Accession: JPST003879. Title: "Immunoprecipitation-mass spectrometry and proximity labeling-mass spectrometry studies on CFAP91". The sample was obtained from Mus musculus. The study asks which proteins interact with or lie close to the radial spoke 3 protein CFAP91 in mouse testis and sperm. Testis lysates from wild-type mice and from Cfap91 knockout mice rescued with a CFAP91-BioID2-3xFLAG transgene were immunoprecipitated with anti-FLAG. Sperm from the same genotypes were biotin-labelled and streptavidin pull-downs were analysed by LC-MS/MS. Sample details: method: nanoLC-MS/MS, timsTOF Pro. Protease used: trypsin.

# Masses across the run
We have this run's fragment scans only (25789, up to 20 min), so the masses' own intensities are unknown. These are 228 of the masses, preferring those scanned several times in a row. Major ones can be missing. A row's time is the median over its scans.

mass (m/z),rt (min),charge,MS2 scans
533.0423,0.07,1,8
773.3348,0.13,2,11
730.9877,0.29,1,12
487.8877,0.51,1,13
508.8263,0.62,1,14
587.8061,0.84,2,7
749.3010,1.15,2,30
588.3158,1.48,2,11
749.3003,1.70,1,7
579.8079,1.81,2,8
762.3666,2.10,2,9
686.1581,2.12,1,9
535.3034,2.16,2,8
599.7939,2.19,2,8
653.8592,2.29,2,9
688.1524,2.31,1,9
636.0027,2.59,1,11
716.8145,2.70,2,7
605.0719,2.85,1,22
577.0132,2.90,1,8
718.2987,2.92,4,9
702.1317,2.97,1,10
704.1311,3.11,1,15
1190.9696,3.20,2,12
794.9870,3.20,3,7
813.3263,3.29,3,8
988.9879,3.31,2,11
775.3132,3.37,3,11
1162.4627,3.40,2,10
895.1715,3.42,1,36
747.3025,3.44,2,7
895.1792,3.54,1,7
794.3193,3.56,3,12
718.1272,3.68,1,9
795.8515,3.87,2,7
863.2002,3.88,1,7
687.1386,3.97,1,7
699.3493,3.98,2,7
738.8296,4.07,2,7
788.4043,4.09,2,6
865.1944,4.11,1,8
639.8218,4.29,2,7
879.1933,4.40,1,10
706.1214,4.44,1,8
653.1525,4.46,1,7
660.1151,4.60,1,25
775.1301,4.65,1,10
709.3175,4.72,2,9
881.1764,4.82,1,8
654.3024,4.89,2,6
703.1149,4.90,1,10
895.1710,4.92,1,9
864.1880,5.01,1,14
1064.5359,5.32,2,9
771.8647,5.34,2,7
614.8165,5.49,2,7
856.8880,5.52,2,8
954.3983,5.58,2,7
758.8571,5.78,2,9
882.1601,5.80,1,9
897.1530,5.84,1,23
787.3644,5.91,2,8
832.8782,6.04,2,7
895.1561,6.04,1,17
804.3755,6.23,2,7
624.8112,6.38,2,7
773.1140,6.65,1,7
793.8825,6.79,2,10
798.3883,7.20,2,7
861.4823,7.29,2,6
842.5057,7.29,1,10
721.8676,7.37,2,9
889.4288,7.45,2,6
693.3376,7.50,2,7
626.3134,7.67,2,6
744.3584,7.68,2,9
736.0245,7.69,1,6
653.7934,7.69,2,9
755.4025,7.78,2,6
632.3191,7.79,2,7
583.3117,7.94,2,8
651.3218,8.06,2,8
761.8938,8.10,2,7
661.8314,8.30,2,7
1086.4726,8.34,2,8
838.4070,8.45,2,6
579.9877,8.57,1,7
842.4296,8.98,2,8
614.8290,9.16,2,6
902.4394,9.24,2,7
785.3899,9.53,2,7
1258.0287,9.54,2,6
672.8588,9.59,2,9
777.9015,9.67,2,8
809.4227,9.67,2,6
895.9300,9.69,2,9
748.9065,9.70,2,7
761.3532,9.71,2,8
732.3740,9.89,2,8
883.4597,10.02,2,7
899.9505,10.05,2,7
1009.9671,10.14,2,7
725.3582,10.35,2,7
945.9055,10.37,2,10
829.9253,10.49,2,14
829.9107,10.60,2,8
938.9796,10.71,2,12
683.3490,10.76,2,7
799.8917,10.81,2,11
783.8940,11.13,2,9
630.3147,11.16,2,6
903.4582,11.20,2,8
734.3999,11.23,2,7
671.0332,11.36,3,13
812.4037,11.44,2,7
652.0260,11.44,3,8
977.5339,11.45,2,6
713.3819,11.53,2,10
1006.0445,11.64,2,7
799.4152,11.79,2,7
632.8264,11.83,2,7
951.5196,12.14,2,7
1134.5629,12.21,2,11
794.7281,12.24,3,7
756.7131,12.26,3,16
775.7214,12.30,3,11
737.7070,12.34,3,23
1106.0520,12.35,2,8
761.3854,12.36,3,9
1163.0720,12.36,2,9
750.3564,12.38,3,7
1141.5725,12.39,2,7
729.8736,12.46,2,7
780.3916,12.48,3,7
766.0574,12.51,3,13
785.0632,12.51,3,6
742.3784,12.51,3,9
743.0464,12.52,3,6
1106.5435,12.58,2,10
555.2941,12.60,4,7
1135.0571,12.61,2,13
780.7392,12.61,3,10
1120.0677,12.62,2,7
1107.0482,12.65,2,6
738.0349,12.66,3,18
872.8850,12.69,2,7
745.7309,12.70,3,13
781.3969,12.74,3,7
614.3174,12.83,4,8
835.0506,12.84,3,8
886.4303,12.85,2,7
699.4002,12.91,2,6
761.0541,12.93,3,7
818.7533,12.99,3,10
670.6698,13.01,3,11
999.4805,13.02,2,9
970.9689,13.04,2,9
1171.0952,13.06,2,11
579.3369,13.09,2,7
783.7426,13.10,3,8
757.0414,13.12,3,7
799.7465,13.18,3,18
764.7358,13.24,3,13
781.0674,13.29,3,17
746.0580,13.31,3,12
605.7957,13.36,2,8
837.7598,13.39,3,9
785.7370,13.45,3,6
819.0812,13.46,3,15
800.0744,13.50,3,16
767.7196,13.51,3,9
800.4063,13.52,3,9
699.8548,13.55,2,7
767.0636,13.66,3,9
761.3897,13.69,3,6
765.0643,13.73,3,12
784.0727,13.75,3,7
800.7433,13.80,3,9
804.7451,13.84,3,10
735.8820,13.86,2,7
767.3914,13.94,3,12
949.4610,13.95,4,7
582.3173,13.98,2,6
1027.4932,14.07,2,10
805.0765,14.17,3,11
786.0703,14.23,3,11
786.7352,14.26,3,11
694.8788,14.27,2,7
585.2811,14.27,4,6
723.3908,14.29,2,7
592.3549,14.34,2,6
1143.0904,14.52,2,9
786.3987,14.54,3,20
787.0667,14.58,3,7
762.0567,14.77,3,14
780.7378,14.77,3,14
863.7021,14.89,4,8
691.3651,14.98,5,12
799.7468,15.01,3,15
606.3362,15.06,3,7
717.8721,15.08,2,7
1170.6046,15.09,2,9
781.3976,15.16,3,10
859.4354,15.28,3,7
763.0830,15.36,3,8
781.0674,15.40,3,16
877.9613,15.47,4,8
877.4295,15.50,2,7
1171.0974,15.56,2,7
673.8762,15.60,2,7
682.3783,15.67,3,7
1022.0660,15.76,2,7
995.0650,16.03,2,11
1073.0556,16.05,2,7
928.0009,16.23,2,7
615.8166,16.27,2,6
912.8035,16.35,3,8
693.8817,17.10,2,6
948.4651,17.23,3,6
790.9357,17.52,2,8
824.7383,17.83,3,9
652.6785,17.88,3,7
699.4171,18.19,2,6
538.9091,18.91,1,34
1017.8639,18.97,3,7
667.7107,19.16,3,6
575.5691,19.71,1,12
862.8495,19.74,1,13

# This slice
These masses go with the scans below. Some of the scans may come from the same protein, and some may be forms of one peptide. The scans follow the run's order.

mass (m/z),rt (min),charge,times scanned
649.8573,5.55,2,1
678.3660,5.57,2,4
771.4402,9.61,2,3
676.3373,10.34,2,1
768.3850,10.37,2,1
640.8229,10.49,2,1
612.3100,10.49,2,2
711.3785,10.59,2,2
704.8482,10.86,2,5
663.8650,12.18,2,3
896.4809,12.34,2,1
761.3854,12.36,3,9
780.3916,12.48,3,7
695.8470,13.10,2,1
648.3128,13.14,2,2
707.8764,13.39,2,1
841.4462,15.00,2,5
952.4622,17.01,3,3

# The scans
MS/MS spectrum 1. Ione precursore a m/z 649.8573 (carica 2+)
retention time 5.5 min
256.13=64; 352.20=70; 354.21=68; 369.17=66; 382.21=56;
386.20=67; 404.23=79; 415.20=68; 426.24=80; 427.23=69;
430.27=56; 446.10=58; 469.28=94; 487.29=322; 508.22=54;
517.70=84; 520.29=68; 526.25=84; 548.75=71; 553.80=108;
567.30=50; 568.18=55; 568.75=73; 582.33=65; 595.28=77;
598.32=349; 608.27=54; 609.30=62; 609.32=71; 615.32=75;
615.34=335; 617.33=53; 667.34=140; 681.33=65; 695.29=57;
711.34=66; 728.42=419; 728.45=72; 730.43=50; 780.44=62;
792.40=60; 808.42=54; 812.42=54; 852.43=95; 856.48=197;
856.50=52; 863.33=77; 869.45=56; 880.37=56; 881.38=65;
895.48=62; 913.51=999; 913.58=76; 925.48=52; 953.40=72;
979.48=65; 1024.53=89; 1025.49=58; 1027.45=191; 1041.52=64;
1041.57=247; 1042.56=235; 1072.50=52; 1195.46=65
Matches:
* GTVQGQLQGPVSK, 99%
Peak annotations: 369.17 is b4-NH3, 382.21 is internal QGPV, 386.20 is b4, 427.23 is internal QGQL, 430.27 is y4, 469.28 is y5-H2O, 487.29 is y5, 598.32 is y6-NH3, 615.34 is y6, 667.34 is b7-NH3, 728.42 is y7, 812.42 is b8, 852.43 is b9-NH3, 856.48 is y8, 869.45 is b9, 895.48 is y9-H2O, 913.51 is y9, 1024.53 is y10-NH3, 1041.57 is y10

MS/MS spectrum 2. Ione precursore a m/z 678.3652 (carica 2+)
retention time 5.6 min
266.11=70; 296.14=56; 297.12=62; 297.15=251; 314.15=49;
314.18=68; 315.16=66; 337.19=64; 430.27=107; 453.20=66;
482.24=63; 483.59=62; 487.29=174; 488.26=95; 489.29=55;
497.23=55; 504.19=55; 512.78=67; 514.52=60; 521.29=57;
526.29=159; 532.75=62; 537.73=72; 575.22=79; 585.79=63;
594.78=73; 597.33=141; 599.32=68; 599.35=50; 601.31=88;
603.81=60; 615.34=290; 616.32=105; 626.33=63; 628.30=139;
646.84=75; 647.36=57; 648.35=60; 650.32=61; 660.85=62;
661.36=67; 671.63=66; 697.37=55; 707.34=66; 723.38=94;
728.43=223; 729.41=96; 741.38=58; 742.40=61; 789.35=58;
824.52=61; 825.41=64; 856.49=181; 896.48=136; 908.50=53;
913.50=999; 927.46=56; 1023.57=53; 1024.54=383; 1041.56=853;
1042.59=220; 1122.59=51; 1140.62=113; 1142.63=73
Compared with scan 1, this peptide measures about 57.02 Da heavier. The peaks in common include that scan's y4, y5, y6, y7, y8, y9 and y10.
Matches:
* (cam)-GTVQGQLQGPVSK, 65%
* something unlisted, 35%
Peak annotations: 297.15 is b3-H2O, 314.15 is internal QGQ, 315.16 is b3, 430.27 is y4, 482.24 is b5-H2O, 487.29 is y5, 512.78 is y10-NH3^2+, 521.29 is y10^2+, 597.33 is y6-H2O, 615.34 is y6, 628.30 is b6, 723.38 is b7-H2O, 728.43 is y7, 741.38 is b7, 856.49 is y8, 896.48 is y9-NH3, 913.50 is y9, 1023.57 is y10-H2O, 1024.54 is y10-NH3, 1041.56 is y10, 1122.59 is b11, 1140.62 is y11

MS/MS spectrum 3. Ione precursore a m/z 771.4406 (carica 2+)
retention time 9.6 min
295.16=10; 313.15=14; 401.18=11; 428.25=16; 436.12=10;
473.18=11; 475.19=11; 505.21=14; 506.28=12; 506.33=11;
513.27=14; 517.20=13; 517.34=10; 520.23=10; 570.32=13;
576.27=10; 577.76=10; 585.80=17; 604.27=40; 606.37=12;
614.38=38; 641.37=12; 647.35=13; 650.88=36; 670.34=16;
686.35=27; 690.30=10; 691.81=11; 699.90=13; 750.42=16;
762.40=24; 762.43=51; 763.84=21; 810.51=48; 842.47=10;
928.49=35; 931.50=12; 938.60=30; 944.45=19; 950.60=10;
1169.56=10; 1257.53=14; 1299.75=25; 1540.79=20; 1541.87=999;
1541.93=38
Matches:
* (cam)-SVSC(cam)LKPVPIVGTK, 40%
* something unlisted, 60%
Peak annotations: 313.15 is b3-H2O, 473.18 is b4-H2O, 513.27 is b9^2+, 517.34 is y5, 604.27 is b5, 606.37 is y11^2+, 614.38 is y6, 641.37 is y12-NH3^2+, 762.43 is precursor-H2O^2+, 810.51 is y8, 928.49 is b8, 938.60 is y9, 1541.87 is precursor

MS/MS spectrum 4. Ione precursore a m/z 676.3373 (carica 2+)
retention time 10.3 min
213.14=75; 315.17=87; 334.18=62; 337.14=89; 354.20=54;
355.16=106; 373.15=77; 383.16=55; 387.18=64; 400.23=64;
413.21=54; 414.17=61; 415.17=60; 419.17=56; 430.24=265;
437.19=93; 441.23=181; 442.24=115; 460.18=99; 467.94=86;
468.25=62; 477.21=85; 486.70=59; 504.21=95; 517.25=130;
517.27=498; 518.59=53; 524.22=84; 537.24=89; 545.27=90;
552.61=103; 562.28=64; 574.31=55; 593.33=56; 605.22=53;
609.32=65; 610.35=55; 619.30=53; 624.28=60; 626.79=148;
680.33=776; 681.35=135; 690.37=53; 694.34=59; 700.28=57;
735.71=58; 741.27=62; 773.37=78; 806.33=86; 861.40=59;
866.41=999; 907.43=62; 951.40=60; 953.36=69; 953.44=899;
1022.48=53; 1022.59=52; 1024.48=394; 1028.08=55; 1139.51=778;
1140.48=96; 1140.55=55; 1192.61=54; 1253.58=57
Matches:
* VLDASWYSPGTR, 99%
Peak annotations: 387.18 is internal LDAS, 413.21 is y4-NH3, 430.24 is y4, 460.18 is internal DASW, 468.25 is b5-H2O, 517.27 is y5, 626.79 is y11^2+, 680.33 is y6, 866.41 is y7, 953.44 is y8, 1024.48 is y9, 1139.51 is y10

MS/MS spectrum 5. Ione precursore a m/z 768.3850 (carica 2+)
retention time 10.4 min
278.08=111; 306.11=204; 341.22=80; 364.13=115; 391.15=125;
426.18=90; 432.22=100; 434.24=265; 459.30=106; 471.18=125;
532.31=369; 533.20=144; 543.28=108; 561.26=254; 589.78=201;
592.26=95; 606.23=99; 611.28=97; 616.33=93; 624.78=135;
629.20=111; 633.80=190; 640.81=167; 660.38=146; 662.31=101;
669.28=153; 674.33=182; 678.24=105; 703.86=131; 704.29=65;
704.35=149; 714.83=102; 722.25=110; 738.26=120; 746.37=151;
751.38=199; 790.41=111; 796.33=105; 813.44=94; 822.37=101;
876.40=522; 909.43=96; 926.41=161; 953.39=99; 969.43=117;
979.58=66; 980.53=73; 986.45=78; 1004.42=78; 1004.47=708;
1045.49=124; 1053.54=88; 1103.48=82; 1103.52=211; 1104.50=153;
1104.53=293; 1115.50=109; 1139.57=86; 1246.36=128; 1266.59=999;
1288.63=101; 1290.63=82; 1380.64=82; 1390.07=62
Matches:
* (cam)-VLYVQDSLEGEAR, 70%
* something unlisted, 30%
Peak annotations: 432.22 is y4, 532.31 is b4, 561.26 is y5, 624.78 is y11-H2O^2+, 633.80 is y11^2+, 660.38 is b5, 876.40 is y8, 986.45 is y9-H2O, 1004.47 is y9, 1103.52 is y10, 1266.59 is y11, 1290.63 is b11

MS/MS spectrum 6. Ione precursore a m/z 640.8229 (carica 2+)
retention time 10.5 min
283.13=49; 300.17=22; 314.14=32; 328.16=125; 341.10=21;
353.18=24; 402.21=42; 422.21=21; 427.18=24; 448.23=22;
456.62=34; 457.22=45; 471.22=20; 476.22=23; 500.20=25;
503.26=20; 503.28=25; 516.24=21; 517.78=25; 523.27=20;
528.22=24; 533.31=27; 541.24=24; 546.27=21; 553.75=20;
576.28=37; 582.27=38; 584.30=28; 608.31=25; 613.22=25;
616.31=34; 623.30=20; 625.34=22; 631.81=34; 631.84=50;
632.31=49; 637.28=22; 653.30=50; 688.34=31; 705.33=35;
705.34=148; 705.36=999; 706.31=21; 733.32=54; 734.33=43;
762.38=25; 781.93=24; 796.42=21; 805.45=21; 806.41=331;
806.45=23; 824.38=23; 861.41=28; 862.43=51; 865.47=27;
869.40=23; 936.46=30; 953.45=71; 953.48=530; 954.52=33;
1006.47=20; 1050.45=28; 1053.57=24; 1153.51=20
Matches:
* (cam)-GGGVFTPGAAFSR, 35%
* something unlisted, 65%
Peak annotations: 300.17 is a4, 328.16 is b4, 353.18 is y7^2+, 457.22 is b5-H2O, 517.78 is y10-H2O^2+, 576.28 is b6, 608.31 is y6, 631.81 is precursor-H2O^2+, 632.31 is precursor-NH3^2+, 688.34 is y7-NH3, 705.36 is y7, 806.41 is y8, 936.46 is y9-NH3, 953.48 is y9

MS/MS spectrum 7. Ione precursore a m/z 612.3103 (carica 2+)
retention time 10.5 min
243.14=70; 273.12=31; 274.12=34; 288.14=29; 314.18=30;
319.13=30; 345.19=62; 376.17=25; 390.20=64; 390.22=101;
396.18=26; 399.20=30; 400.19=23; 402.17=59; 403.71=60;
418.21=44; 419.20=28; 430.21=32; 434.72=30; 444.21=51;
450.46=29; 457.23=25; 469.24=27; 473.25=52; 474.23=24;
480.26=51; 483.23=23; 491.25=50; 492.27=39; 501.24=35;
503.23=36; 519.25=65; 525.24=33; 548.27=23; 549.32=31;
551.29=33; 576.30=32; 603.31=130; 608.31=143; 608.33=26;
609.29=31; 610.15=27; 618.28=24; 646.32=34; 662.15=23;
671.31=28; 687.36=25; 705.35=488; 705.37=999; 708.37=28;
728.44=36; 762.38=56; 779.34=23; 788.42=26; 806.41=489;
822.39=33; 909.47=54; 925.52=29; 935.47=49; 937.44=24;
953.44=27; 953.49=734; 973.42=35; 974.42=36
Matches:
* GGGVFTPGAAFSR, 99%
Peak annotations: 390.22 is a5, 400.19 is b5-H2O, 403.71 is y8^2+, 418.21 is b5, 480.26 is y4, 501.24 is b6-H2O, 519.25 is b6, 551.29 is y5, 603.31 is precursor-H2O^2+, 608.31 is y6, 687.36 is y7-H2O, 705.37 is y7, 788.42 is y8-H2O, 806.41 is y8, 935.47 is y9-H2O, 953.49 is y9

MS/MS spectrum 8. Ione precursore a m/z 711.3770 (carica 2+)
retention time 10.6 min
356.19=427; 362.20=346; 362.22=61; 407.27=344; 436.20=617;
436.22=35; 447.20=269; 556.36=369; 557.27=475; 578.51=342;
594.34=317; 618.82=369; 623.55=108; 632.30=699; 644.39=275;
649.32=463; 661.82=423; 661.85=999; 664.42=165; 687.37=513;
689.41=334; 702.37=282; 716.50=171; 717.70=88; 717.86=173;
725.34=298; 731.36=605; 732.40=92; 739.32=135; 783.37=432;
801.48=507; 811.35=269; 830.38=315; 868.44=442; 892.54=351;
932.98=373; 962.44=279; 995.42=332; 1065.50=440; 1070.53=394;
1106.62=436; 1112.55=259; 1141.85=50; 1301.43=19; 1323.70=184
Matches:
* VPLPFHVEQEAR, 99%
Peak annotations: 407.27 is b4, 632.30 is y5, 661.85 is y11^2+, 702.37 is precursor-H2O^2+, 731.36 is y6, 868.44 is y7, 1112.55 is y9

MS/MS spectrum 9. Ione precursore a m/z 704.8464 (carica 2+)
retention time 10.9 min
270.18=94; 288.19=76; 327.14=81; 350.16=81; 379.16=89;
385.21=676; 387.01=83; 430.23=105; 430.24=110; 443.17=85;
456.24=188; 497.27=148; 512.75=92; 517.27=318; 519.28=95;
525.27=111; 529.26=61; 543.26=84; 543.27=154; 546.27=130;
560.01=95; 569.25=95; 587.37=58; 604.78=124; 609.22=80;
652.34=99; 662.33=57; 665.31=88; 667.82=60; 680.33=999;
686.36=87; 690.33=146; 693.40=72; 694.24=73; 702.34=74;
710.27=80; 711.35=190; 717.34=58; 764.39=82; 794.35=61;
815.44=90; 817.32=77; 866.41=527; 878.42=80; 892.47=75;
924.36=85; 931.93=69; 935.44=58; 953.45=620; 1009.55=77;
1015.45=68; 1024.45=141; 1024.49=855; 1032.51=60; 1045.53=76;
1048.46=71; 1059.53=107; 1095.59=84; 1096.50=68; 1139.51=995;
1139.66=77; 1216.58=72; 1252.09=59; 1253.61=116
Against scan 4, this peptide measures about 57.02 Da heavier. Recurring here: that scan's y4, y5, y6, y7, y8, y9 and y10.
Matches:
* (cam)-VLDASWYSPGTR, 75%
* something unlisted, 25%
Peak annotations: 270.18 is b2, 385.21 is b3, 430.24 is y4, 456.24 is b4, 512.75 is y9^2+, 517.27 is y5, 525.27 is b5-H2O, 543.27 is b5, 662.33 is y6-H2O, 680.33 is y6, 711.35 is b6-H2O, 866.41 is y7, 935.44 is y8-H2O, 953.45 is y8, 1024.49 is y9, 1139.51 is y10, 1216.58 is b11-H2O

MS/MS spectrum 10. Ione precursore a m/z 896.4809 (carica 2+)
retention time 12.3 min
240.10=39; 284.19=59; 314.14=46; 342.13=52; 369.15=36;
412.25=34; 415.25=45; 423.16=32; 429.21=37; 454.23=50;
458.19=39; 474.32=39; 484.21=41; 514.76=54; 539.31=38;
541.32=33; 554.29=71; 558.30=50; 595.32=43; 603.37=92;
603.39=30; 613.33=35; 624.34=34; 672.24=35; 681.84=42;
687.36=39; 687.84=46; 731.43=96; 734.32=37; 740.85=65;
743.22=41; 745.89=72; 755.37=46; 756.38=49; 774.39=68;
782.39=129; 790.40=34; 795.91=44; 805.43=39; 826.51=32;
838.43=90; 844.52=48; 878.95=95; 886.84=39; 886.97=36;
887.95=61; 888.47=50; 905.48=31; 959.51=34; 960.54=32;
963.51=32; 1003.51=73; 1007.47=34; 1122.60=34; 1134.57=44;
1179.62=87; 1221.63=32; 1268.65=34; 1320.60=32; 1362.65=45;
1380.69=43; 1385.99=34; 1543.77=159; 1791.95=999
Matches:
* VLAQNSGYDLQETLIK, 99%
Peak annotations: 284.19 is b3, 412.25 is b4, 474.32 is y4, 595.32 is b6-H2O, 603.37 is y5, 613.33 is b6, 681.84 is y12-H2O^2+, 731.43 is y6, 745.89 is y13-H2O^2+, 790.40 is y14^2+, 826.51 is y7-H2O, 838.43 is y15-NH3^2+, 844.52 is y7, 887.95 is precursor-NH3^2+, 1122.60 is y9, 1179.62 is y10, 1380.69 is y12, 1791.95 is precursor

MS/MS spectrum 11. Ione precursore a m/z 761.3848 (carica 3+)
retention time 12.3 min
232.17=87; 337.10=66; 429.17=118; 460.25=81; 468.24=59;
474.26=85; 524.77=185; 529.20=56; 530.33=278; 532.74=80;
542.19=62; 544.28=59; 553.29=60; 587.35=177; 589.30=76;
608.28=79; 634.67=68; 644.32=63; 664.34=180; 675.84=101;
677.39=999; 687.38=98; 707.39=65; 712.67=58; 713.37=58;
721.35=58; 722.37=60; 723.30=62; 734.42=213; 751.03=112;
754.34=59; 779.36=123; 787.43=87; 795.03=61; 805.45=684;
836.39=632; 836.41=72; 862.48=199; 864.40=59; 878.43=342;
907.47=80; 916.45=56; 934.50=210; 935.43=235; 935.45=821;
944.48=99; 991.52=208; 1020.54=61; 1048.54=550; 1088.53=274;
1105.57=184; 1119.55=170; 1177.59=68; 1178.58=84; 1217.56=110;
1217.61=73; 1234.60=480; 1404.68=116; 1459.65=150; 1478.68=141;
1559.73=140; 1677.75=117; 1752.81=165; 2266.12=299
Matches:
* GKLFDSTIADEGTWTLEDRK, 90%
Peak annotations: 474.26 is y7^2+, 524.77 is b10^2+, 544.28 is b5-NH3, 553.29 is y9^2+, 589.30 is b11^2+, 862.48 is b8, 1020.54 is a10, 1048.54 is b10, 1105.57 is y9, 1177.59 is b11, 1234.60 is b12

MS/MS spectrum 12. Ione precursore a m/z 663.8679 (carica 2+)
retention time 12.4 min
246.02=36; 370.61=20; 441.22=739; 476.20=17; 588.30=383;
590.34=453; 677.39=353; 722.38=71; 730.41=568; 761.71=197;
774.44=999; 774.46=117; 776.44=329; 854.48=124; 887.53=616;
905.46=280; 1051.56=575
Matches:
* YLYLPSTLQTK, 90%
Peak annotations: 590.34 is y5, 677.39 is y6, 774.44 is y7, 887.53 is y8

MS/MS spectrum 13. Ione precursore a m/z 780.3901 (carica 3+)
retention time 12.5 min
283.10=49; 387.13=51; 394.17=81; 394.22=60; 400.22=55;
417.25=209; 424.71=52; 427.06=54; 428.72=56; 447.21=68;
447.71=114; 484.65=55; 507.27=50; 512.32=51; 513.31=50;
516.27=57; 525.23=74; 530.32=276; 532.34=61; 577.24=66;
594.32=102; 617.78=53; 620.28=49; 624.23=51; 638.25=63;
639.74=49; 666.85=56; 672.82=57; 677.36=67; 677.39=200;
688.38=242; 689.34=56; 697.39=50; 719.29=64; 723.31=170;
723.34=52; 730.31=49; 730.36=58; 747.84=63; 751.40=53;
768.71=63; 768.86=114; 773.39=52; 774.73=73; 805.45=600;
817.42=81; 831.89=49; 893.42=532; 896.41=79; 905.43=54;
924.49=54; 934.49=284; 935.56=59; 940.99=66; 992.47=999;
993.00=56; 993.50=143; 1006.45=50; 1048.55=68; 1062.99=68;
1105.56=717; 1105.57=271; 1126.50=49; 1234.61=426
Matches:
* (cam)-GKLFDSTIADEGTWTLEDRK, 30%
* GK(cam)LFDSTIADEGTWTLEDRK, 10%
* something unlisted, 60%
The doubt is over which residue is modified.
Peak annotations, assuming the first: 516.27 is y8-NH3^2+, 831.89 is b15-NH3^2+, 992.47 is y17^2+, 1048.55 is y8, 1105.56 is b10, 1105.57 is y9, 1234.61 is b11

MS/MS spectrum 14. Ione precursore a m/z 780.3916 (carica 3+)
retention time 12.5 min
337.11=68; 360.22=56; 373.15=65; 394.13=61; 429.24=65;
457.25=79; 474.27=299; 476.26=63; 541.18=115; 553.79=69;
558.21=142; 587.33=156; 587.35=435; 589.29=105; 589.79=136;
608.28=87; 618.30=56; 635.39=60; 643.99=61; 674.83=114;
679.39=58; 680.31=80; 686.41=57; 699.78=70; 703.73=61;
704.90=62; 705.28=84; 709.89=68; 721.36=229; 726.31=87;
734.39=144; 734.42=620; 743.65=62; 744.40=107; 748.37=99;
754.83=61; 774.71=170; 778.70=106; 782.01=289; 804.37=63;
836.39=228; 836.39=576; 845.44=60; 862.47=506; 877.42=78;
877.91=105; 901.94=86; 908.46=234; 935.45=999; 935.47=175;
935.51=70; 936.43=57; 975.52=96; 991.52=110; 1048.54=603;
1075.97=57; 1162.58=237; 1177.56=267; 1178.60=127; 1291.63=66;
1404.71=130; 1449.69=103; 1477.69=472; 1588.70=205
Matches:
* GKLFDSTIADEGTWTLED(cam)RK, 15%
* GKLFDSTIADEGTWTLE(cam)DRK, 10%
* something unlisted, 75%
The doubt is over which residue is modified.
Peak annotations, assuming the first: 429.24 is b4-NH3, 457.25 is y3-H2O, 589.29 is b11^2+, 589.79 is b11^2+ 13C, 774.71 is precursor-NH3^3+, 845.44 is b8-NH3, 862.47 is b8, 1048.54 is b10, 1162.58 is y9, 1177.56 is b11, 1291.63 is y10, 1477.69 is y12

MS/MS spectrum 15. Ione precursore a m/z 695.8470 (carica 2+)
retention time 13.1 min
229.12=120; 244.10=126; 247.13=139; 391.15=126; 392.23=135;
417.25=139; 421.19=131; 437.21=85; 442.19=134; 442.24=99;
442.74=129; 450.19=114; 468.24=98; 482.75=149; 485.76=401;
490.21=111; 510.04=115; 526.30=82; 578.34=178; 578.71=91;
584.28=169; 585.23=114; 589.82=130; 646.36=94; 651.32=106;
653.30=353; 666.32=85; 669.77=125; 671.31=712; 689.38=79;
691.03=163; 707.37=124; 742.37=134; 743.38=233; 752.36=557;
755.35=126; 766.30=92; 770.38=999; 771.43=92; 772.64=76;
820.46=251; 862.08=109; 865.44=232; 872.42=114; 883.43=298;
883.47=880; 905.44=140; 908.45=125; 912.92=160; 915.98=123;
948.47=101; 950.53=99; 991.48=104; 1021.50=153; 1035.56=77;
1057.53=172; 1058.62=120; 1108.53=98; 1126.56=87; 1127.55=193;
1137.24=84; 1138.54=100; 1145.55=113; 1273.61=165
Matches:
* HGIEFSVISSSEV, 99%
Peak annotations: 229.12 is y2-H2O, 247.13 is y2, 391.15 is internal SSSE, 421.19 is y4, 437.21 is b4, 442.24 is b8^2+, 485.76 is b9^2+, 490.21 is y5-H2O, 584.28 is b5, 653.30 is b6-H2O, 671.31 is b6, 752.36 is b7-H2O, 770.38 is b7, 865.44 is b8-H2O, 883.47 is b8, 1057.53 is b10, 1126.56 is b11-H2O, 1273.61 is b12
Another precursor seems to contribute: HTQAVEELTEQLEQFKR (3+), giving 578.34 is y4, 666.32 is b6, 820.46 is y6, 908.45 is b8, 1138.54 is b10

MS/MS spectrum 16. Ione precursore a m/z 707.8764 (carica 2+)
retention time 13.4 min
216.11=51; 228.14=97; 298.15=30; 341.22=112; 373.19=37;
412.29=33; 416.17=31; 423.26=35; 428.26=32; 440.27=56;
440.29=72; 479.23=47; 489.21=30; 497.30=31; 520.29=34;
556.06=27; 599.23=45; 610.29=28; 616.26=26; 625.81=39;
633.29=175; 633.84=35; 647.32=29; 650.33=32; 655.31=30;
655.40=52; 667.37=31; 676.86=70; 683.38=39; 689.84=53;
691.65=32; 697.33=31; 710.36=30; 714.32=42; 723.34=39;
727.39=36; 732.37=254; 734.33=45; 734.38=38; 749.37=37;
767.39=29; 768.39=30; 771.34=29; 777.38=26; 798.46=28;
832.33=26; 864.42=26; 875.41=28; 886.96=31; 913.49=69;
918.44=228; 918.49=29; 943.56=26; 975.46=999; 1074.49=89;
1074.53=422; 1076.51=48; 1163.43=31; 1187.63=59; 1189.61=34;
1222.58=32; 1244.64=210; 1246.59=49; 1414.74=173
Matches:
* (cam)-LGLVGWVQNTDR, 85%
* something unlisted, 15%
Peak annotations: 228.14 is b2, 341.22 is b3, 373.19 is y3-H2O, 440.29 is b4, 479.23 is y8-H2O^2+, 497.30 is b5, 616.26 is y5-NH3, 633.29 is y5, 683.38 is b6, 732.37 is y6, 918.44 is y7, 975.46 is y8, 1074.53 is y9, 1187.63 is y10, 1244.64 is y11, 1414.74 is precursor

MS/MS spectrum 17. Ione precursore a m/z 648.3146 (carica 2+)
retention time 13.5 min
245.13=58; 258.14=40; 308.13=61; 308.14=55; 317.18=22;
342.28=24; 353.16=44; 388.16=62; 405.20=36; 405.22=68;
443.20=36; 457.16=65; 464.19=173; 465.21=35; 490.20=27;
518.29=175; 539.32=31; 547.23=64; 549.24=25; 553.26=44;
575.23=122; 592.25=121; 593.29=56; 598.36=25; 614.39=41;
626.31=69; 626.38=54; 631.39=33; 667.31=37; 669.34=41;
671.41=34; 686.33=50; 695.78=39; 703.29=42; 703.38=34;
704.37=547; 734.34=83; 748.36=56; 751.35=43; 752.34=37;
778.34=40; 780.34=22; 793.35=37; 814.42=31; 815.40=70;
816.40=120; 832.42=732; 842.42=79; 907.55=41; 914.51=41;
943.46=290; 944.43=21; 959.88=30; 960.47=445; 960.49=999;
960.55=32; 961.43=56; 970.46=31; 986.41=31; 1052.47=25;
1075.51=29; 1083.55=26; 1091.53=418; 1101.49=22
Matches:
* (cam)-FMQQWLETR, 85%
* something unlisted, 15%
Peak annotations: 308.14 is a2, 388.16 is internal MQQ, 405.22 is y3, 464.19 is b3, 518.29 is y4, 575.23 is b4-NH3, 592.25 is b4, 704.37 is y5, 778.34 is b5, 814.42 is y6-H2O, 815.40 is y6-NH3, 832.42 is y6, 943.46 is y7-NH3, 960.49 is y7, 1091.53 is y8

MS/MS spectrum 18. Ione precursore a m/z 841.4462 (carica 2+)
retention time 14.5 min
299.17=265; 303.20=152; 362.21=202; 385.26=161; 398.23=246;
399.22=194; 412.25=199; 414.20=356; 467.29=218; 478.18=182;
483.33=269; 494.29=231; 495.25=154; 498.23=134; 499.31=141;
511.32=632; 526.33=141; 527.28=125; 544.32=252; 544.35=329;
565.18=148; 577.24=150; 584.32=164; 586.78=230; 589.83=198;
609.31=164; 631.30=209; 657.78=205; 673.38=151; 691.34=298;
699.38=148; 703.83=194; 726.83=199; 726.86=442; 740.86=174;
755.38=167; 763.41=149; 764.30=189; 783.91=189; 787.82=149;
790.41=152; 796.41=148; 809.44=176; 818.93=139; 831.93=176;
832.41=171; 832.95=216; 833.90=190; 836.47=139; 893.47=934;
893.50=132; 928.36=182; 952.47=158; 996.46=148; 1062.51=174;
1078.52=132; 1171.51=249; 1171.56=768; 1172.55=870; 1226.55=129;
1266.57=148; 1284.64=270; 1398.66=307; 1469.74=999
Matches: unknown

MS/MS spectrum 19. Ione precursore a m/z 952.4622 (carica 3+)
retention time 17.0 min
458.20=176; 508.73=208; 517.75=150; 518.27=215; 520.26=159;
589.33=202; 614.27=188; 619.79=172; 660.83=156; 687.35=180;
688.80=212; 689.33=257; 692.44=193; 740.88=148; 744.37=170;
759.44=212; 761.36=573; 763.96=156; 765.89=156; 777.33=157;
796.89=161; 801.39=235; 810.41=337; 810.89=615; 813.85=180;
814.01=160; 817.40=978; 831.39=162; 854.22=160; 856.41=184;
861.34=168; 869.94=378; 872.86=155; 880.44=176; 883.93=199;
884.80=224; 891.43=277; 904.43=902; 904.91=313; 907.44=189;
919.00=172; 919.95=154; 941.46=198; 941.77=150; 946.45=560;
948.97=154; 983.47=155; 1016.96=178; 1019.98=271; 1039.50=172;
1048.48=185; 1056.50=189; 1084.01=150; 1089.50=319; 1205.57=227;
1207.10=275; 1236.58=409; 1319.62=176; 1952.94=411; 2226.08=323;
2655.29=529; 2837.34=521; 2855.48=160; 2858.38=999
Matches:
* (cam)-SGPFGQIFRPDNFVFGQSGAGNNWAK, 55%
* something unlisted, 45%
Peak annotations: 518.27 is y4, 689.33 is y6, 744.37 is b7, 801.39 is b14-H2O^2+, 810.41 is b14^2+, 817.40 is y8, 856.41 is y16^2+, 883.93 is b15^2+, 891.43 is b8, 904.43 is y9, 904.91 is y17^2+, 946.45 is precursor-H2O^3+, 1019.98 is b18^2+, 1039.50 is b19-H2O^2+, 1048.48 is b19^2+, 1056.50 is y19^2+, 1084.01 is b20^2+, 1089.50 is y11, 1205.57 is y22^2+, 1236.58 is y12, 1319.62 is b24^2+

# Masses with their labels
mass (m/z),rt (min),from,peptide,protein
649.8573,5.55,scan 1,GTVQGQLQGPVSK,Acyp1
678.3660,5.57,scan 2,(cam)-GTVQGQLQGPVSK (uncertain),"Acyp1, if the peptide is right"
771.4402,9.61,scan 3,(cam)-SVSC(cam)LKPVPIVGTK (only a guess),"Sccpdh, if the peptide is right"
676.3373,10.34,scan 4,VLDASWYSPGTR,Tst
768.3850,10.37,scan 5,(cam)-VLYVQDSLEGEAR (uncertain),"Prep, if the peptide is right"
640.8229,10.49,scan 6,(cam)-GGGVFTPGAAFSR (only a guess),"Sccpdh, if the peptide is right"
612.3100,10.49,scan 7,GGGVFTPGAAFSR,Sccpdh
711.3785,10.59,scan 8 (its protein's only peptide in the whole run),VPLPFHVEQEAR,Prdx4 (rests on one peptide)
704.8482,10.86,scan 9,(cam)-VLDASWYSPGTR (uncertain),"Tst, if the peptide is right"
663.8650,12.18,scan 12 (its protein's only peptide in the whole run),YLYLPSTLQTK,Mmd2 (rests on one peptide)
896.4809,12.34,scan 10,VLAQNSGYDLQETLIK,Cct6b
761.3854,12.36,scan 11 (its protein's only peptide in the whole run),GKLFDSTIADEGTWTLEDRK,Nudcd2 (rests on one peptide)
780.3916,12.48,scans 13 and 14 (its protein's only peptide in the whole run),(cam)-GKLFDSTIADEGTWTLEDRK (only a guess),"Nudcd2, if the peptide is right (rests on one peptide)"
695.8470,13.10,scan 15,HGIEFSVISSSEV,Sccpdh
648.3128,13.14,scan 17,(cam)-FMQQWLETR,Acyp1
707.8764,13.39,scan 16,(cam)-LGLVGWVQNTDR,Acyp1
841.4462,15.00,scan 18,not assigned,-
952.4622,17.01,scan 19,(cam)-SGPFGQIFRPDNFVFGQSGAGNNWAK (uncertain),"Tubb4b (or a close relative), if the peptide is right"

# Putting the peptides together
- Scans 1, 16 and 17: 3 peptides of Acylphosphatase-1 (Acyp1, P56376). These scans cover residues 34-58 and 61-69 of its 99 residues. Scan 2 may belong here too.
- Scans 7 and 15: 2 peptides of Saccharopine dehydrogenase-like oxidoreductase (Sccpdh, Q8R127). These scans cover residues 395-407 and 417-429 of its 429 residues. Scans 3 and 6 may belong here too.